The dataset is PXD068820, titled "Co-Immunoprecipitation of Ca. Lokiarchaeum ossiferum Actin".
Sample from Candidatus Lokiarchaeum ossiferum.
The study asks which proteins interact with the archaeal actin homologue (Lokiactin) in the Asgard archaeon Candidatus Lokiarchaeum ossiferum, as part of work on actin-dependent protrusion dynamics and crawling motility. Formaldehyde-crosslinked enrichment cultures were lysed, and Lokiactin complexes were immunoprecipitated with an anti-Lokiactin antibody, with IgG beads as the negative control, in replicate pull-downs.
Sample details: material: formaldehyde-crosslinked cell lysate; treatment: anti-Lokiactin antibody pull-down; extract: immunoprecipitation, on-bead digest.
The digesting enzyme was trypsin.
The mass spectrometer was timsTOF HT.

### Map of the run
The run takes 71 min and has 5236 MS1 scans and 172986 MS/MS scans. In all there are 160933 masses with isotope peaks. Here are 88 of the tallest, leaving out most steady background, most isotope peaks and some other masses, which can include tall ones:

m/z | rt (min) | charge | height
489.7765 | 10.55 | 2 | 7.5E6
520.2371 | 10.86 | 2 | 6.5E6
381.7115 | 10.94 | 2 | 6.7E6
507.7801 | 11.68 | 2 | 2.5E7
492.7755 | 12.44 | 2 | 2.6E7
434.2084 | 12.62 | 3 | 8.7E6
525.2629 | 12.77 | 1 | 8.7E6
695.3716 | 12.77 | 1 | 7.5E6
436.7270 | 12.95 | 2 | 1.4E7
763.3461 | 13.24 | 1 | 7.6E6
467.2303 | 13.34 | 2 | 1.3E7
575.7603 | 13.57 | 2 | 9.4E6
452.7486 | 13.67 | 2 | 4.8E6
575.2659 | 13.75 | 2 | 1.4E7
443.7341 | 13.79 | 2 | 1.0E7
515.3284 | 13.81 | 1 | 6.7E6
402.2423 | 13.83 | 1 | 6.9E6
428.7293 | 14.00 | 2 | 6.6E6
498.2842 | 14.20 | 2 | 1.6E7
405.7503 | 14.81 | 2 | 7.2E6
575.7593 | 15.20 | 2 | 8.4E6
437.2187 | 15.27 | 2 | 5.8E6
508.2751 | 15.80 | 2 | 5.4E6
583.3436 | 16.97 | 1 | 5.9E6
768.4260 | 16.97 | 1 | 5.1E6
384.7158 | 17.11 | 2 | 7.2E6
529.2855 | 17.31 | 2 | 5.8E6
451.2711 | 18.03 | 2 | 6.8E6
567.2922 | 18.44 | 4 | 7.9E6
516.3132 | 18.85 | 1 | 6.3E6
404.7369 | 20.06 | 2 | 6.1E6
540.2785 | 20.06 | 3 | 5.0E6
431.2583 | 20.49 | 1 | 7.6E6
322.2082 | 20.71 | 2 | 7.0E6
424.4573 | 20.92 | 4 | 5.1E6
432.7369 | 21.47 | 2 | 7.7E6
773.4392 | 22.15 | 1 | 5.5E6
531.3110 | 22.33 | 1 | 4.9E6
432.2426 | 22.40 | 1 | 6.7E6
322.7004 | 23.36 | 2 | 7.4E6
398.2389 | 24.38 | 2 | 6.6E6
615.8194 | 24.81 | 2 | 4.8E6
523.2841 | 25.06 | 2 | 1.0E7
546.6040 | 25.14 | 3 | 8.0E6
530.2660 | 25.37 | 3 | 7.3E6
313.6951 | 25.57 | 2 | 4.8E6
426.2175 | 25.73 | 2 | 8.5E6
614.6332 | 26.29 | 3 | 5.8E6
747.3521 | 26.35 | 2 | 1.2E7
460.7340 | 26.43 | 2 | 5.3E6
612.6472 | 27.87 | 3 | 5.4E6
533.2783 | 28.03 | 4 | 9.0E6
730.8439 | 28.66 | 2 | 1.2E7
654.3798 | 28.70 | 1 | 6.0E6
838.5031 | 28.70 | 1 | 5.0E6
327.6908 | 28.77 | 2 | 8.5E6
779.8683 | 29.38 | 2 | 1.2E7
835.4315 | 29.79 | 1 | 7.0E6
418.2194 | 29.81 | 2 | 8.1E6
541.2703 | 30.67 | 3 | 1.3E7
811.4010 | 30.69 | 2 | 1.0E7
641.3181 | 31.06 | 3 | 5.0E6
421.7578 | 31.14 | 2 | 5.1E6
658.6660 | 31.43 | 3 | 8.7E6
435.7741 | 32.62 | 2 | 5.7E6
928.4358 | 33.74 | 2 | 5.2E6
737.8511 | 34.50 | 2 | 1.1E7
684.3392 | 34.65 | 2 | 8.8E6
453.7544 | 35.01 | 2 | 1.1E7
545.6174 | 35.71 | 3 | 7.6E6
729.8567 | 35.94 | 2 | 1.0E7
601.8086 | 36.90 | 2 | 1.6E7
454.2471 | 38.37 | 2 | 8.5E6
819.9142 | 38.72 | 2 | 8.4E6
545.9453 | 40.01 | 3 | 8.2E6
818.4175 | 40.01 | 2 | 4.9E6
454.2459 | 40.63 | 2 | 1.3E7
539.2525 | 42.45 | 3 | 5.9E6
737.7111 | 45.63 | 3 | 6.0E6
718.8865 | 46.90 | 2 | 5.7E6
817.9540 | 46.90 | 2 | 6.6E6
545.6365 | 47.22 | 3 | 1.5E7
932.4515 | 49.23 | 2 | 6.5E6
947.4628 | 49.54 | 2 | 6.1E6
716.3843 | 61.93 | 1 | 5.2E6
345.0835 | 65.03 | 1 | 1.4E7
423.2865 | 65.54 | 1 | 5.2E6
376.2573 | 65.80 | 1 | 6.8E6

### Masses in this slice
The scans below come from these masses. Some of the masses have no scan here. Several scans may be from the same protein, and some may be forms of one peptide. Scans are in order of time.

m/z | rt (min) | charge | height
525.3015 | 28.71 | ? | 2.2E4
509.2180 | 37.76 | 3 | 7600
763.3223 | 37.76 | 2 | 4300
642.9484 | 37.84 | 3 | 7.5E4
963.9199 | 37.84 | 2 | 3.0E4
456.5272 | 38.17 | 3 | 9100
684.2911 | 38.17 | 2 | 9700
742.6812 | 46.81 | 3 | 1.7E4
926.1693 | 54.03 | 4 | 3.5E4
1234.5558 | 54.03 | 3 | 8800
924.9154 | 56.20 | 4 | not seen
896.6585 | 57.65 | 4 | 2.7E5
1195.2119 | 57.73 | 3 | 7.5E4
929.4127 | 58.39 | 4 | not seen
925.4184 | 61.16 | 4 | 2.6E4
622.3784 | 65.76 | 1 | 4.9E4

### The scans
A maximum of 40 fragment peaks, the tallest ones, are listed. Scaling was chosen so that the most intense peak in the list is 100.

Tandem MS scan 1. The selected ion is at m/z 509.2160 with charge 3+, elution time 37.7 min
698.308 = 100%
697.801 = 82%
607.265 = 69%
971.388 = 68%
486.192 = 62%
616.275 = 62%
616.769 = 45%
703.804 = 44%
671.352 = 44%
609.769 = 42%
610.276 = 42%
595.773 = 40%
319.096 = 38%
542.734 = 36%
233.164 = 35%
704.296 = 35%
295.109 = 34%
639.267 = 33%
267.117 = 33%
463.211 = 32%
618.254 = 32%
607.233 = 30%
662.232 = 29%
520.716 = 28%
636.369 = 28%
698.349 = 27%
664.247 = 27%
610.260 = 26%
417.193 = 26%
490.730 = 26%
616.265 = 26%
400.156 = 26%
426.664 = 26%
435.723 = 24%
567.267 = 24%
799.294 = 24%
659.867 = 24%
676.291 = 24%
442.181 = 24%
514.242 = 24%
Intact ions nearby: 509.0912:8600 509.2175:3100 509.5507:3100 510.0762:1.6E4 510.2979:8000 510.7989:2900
Peak annotations:
y6	662.232
y7 +H	799.294
y7++	400.156
y9 +TA	971.388
y9++	486.192
y10++ +L	542.734
y11++ +F	616.275
y12++ +Y	697.801
b2 +MY	295.109
b3 +F	442.181
b10++	609.769
b12++ +MG	703.804
y8-H2O++	426.664
y11-H2O++	607.265
a2	267.117
b10++ iso1	610.276
y12++ iso1	698.308
Peptide matches:
1) MYFLTAHHC(cam)GMGT (prob. 99%)

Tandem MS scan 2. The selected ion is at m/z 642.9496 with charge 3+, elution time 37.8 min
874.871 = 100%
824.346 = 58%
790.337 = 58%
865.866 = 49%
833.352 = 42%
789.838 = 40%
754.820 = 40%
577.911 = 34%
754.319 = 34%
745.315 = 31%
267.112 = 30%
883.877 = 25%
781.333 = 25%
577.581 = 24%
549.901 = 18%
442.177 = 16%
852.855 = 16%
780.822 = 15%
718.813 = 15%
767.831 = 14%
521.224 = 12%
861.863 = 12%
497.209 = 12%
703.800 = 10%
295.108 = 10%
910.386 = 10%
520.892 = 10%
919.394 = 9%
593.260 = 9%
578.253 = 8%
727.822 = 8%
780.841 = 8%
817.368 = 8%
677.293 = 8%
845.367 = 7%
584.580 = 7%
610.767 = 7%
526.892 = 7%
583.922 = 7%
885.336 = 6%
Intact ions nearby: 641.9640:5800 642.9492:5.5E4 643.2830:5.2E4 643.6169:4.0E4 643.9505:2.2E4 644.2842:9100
Compared with scan 1, this peptide measures about 401.20 Da heavier. Shared peaks include that scan's b2, b3 and b12++.
Peak annotations:
b2 +MY	295.108
b3 +F	442.177
b12++	703.800
b13++ +T	754.319
b14++ +A	789.838
b15++ +S	833.352
b16++ +T	883.877
b17++ +A	919.394
b13-H2O++	745.315
b15-H2O++	824.346
b16-H2O++	874.871
b17-H2O++	910.386
b13++ iso1	754.820
b14++ iso1	790.337
Peptide matches:
1) MYFLTAHHC(cam)GMGTASTAA (prob. 90%)

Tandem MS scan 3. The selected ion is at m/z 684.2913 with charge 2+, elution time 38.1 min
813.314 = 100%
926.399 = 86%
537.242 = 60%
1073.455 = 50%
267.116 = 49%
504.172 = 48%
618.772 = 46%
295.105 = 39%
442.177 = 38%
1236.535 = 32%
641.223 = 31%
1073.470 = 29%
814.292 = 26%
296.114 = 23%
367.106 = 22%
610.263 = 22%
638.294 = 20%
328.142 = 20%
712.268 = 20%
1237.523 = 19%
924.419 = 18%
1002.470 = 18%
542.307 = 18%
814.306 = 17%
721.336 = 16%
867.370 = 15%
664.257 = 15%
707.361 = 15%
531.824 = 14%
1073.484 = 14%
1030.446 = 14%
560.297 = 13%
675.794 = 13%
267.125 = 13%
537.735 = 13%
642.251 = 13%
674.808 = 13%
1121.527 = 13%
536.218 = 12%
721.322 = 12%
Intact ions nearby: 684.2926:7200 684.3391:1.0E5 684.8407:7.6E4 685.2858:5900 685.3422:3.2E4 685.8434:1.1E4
Relative to scan 1, the neutral mass is about 158.06 Da lighter. The peaks in common include scan 1's b3. Shifted by that mass, divided by the ion's charge: scan 1's y6 to 504.172 (y4 here), y7 to 641.223 (y5 here), y9 to 813.314 (y7 here), y11++ to 537.242 (y9++ here), y12++ to 618.772 (y10++ here).
Peak annotations:
y3 +C(cam)GM	367.106
y4 +H	504.172
y5 +H	641.223
y6 +A	712.268
y7 +T	813.314
y8 +L	926.399
y9 +F	1073.470
y9++	537.242
y10 +Y	1236.535
y10++	618.772
b3 +MYF	442.177
b5-H2O	638.294
a2	267.116
Peptide matches:
1) MYFLTAHHC(cam)GM (prob. 99%)

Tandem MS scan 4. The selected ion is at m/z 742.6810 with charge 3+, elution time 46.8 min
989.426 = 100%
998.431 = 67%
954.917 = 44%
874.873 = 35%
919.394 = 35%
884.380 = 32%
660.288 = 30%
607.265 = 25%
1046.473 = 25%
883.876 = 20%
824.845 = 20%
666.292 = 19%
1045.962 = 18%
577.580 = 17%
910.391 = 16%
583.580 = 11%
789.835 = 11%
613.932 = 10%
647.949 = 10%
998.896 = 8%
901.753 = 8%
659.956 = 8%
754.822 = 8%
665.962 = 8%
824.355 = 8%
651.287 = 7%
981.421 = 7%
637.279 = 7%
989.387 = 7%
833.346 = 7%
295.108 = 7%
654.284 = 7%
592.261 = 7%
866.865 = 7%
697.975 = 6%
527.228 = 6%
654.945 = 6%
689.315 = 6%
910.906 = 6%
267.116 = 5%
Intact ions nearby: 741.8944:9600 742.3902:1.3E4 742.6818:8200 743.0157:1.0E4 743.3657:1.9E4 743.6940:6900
Compared with scan 2, the neutral mass is about 299.19 Da heavier. Shared peaks include that scan's b2, b14++, b15++, b16++ and b17++.
Peak annotations:
b2 +MY	295.108
b14++	789.835
b15++ +S	833.346
b16++ +T	883.876
b17++ +A	919.394
b18++ +A	954.917
b19++ +S	998.431
b15-H2O++	824.355
b16-H2O++	874.873
b17-H2O++	910.391
b19-H2O++	989.426
b20-H2O++	1045.962
a2	267.116
b16++ iso1	884.380
b20-H2O++ iso1	1046.473
Peptide matches:
1) MYFLTAHHC(cam)GMGTASTAASIV (prob. 85%)

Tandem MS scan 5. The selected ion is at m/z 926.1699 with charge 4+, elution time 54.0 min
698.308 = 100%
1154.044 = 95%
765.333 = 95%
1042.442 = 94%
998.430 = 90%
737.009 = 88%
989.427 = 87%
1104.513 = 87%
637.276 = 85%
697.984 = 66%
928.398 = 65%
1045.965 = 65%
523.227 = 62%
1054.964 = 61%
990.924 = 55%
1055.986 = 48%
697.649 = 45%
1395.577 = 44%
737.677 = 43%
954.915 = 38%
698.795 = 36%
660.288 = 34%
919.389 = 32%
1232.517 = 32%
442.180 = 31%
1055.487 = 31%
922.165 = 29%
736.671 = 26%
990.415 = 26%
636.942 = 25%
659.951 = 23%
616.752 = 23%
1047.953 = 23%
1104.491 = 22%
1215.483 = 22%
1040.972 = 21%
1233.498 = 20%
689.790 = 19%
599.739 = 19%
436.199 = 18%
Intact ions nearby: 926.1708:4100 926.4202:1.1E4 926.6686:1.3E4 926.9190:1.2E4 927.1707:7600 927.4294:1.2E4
Peak annotations:
y3 +TC(cam)R	436.199
y4 +S	523.227
y5 +N	637.276
y6 +Q	765.333
y7 +Y	928.398
y8 +N	1042.442
y9 +W(kyn)	1232.517
y9++	616.752
y10 +Y	1395.577
b3 +MYF	442.180
b17++	919.389
b18++ +A	954.915
b18+++	636.942
b19++ +S	998.430
b20++ +I	1054.964
b21++ +V	1104.513
b21+++	736.671
b22++ +V	1154.044
y9-NH3	1215.483
y10-NH3++	689.790
b19-H2O++	989.427
b20-H2O++	1045.965
Peptide matches:
1) MYFLTAHHC(cam)GMGTASTAASIVVYW(kyn)NYQNSTC(cam)R (prob. 40%)

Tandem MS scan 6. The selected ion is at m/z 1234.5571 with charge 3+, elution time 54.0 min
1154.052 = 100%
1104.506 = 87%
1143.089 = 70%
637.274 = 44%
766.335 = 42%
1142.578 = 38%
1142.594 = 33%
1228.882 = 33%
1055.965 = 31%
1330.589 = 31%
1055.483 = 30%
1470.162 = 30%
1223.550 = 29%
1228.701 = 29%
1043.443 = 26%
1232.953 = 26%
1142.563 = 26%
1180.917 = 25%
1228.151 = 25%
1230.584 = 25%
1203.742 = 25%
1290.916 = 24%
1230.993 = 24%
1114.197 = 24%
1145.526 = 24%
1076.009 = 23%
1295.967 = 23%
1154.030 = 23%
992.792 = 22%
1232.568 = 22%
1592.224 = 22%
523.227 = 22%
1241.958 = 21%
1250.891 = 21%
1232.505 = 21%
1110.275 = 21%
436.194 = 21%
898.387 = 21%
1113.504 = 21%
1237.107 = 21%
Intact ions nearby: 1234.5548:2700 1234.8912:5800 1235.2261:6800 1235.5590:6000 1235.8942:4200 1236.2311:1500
Peak annotations:
y3 +TC(cam)R	436.194
y4 +S	523.227
y5 +N	637.274
y9	1232.505
b21++	1104.506
b22++ +V	1154.030
b24++ +YW(kyn)	1330.589
parent-NH3+++	1228.882
Peptide matches:
1) MYFLTAHHC(cam)GMGTASTAASIVVYW(kyn)NYQNSTC(cam)R (prob. 40%)

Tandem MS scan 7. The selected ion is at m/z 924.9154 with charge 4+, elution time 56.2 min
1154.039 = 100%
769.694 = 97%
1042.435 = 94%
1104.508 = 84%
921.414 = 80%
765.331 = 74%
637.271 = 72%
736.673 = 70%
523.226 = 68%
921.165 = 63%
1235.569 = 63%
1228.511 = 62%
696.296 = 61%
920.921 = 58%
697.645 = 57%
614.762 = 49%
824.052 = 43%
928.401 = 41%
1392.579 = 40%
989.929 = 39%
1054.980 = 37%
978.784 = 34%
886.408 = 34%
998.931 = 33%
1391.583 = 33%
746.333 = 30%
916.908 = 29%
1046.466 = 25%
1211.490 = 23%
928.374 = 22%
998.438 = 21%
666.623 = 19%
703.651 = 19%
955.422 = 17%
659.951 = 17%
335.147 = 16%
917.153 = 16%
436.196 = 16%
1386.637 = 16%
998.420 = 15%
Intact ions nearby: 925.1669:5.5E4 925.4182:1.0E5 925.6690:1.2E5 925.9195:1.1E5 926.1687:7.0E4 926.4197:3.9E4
Peak annotations: none made
Peptide matches: no reliable match

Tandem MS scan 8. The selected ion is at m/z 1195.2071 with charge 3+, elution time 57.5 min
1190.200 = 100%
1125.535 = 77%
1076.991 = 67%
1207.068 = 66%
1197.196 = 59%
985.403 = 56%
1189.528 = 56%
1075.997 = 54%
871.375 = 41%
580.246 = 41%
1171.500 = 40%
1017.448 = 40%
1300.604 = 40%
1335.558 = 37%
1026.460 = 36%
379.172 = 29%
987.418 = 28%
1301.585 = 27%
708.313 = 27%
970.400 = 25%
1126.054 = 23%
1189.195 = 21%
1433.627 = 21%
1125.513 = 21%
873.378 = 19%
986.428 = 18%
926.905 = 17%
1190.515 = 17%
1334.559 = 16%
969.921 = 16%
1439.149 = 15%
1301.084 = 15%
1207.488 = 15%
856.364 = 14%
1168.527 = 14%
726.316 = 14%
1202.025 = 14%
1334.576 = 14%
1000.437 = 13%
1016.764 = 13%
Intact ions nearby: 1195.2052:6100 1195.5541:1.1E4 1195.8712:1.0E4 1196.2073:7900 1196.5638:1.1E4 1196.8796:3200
Peak annotations:
y3 +TCR	379.172
y5 +NS	580.246
y6 +Q	708.313
y7 +Y	871.375
y8 +N	985.403
y9 +W	1171.500
y10 +Y	1334.559
y11 +V	1433.627
b19++	969.921
b20++ +I	1026.460
b21++ +V	1075.997
b22++ +V	1125.535
b23++ +Y	1207.068
b20-H2O++	1017.448
parent-H2O+++	1189.195
parent-NH3+++	1189.528
Peptide matches:
1) MYFLTAHHCGMGTASTAASIVVYWNYQNSTCR (prob. 90%)

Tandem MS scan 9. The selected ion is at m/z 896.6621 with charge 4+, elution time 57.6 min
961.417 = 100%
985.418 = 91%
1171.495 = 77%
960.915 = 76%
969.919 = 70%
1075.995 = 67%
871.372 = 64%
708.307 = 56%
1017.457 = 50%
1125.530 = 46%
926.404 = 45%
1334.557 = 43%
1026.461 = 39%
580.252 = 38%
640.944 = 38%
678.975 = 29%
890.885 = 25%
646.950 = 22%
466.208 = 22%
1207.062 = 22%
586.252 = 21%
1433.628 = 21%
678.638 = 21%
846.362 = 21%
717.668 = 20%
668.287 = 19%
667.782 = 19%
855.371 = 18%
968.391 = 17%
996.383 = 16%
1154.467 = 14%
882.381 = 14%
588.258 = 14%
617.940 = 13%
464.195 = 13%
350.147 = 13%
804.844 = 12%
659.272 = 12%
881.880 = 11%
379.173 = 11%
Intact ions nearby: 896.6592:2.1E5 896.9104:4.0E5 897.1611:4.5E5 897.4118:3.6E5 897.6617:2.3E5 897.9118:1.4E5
The same neutral mass as scan 8, at another charge and at about the same time. Recurring here: scan 8's y3, y5, y6, y7, y8, y9, y10 and y11.
Peak annotations:
y3 +TCR	379.173
y4 +S	466.208
y5 +N	580.252
y6 +Q	708.307
y7 +Y	871.372
y8 +N	985.418
y9 +W	1171.495
y9++	586.252
y10 +Y	1334.557
y10++	667.782
y11 +V	1433.628
b15++	804.844
b16++ +T	855.371
b17++ +A	890.885
b18++ +A	926.404
b18+++	617.940
b19++ +S	969.919
b19+++	646.950
b20++ +I	1026.461
b21++ +V	1075.995
b21+++	717.668
b22++ +V	1125.530
b23++ +Y	1207.062
y8-NH3	968.391
y9-NH3	1154.467
y10-NH3++	659.272
b16-H2O++	846.362
b17-H2O++	881.880
b19-H2O++	960.915
b20-H2O++	1017.457
YWN internal	464.195
y10++ iso1	668.287
b17-H2O++ iso1	882.381
b19-H2O++ iso1	961.417
Peptide matches:
1) MYFLTAHHCGMGTASTAASIVVYWNYQNSTCR (prob. 90%)

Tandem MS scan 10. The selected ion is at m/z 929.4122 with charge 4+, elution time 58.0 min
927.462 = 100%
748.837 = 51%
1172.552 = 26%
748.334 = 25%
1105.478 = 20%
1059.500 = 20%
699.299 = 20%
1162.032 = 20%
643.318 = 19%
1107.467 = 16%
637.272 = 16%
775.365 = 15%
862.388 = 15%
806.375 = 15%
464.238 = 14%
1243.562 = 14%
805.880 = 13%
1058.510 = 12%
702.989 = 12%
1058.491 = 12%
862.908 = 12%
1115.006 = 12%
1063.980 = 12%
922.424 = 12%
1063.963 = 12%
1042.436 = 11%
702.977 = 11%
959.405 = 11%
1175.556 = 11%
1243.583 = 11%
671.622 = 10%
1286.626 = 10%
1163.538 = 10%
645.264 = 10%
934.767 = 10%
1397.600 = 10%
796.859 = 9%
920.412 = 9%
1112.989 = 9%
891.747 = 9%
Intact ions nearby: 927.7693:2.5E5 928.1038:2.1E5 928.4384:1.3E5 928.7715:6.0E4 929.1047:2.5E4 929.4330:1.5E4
Peak annotations: none made
Peptide matches: unidentified

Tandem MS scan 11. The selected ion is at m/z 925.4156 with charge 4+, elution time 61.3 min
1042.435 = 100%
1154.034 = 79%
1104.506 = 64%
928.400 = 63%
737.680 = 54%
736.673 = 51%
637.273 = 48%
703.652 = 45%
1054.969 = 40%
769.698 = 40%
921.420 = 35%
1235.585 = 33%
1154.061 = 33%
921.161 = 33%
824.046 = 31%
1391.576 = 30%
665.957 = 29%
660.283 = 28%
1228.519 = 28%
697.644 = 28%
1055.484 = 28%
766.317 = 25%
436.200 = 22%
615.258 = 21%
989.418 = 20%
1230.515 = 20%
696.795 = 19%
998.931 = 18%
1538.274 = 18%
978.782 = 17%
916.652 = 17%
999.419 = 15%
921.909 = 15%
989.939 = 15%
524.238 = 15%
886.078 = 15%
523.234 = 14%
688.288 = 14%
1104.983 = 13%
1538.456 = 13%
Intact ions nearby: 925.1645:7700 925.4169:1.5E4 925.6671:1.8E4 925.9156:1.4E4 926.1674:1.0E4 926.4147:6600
Peak annotations:
y3 +TC(cam)R	436.200
y4 +S	523.234
y5 +N	637.273
y7 +YQ	928.400
y8 +N	1042.435
y9 +W	1228.519
y10 +Y	1391.576
b19+++	665.957
b20++ +I	1054.969
b20+++	703.652
b21++ +V	1104.506
b21+++	736.673
b22++ +V	1154.034
b22+++	769.698
b23++ +Y	1235.585
b23+++	824.046
b24+++ +W	886.078
b19-H2O++	989.418
y4 iso1	524.238
Peptide matches:
1) MYFLTAHHC(cam)GMGTASTAASIVVYWNYQNSTC(cam)R selected as M+1 (prob. 90%)

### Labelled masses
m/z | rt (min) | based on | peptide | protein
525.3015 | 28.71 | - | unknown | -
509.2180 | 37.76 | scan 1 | MYFLTAHHC(cam)GMGT | Protease 1 (P15636) of Achromobacter lyticus, a contaminant
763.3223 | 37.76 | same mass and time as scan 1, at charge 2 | MYFLTAHHC(cam)GMGT | Protease 1 (P15636) of Achromobacter lyticus, a contaminant
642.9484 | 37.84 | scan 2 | MYFLTAHHC(cam)GMGTASTAA | Protease 1 (P15636) of Achromobacter lyticus, a contaminant
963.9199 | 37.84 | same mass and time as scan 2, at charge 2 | MYFLTAHHC(cam)GMGTASTAA | Protease 1 (P15636) of Achromobacter lyticus, a contaminant
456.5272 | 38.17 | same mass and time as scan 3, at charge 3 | MYFLTAHHC(cam)GM | Protease 1 (P15636) of Achromobacter lyticus, a contaminant
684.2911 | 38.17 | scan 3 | MYFLTAHHC(cam)GM | Protease 1 (P15636) of Achromobacter lyticus, a contaminant
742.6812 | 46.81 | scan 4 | MYFLTAHHC(cam)GMGTASTAASIV | Protease 1 (P15636) of Achromobacter lyticus, a contaminant
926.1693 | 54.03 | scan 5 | MYFLTAHHC(cam)GMGTASTAASIVVYW(kyn)NYQNSTC(cam)R (only a guess) | Protease 1 (P15636) of Achromobacter lyticus, a contaminant, if the peptide is right
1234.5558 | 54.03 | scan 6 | MYFLTAHHC(cam)GMGTASTAASIVVYW(kyn)NYQNSTC(cam)R (only a guess) | Protease 1 (P15636) of Achromobacter lyticus, a contaminant, if the peptide is right
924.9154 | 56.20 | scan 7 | unknown | -
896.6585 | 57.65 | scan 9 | MYFLTAHHCGMGTASTAASIVVYWNYQNSTCR | Protease 1 (P15636) of Achromobacter lyticus, a contaminant
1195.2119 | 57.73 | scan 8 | MYFLTAHHCGMGTASTAASIVVYWNYQNSTCR | Protease 1 (P15636) of Achromobacter lyticus, a contaminant
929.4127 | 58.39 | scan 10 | unknown | -
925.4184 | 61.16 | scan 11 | MYFLTAHHC(cam)GMGTASTAASIVVYWNYQNSTC(cam)R selected as M+1 | Protease 1 (P15636) of Achromobacter lyticus, a contaminant
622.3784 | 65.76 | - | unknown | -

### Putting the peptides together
- Scans 1, 2, 3, 4, 8, 9 and 11: 5 peptides of Protease 1 (P15636, Achromobacter lyticus), a common contaminant. These scans cover residues 255-286 of its 653 residues. Scans 5 and 6 may belong here too.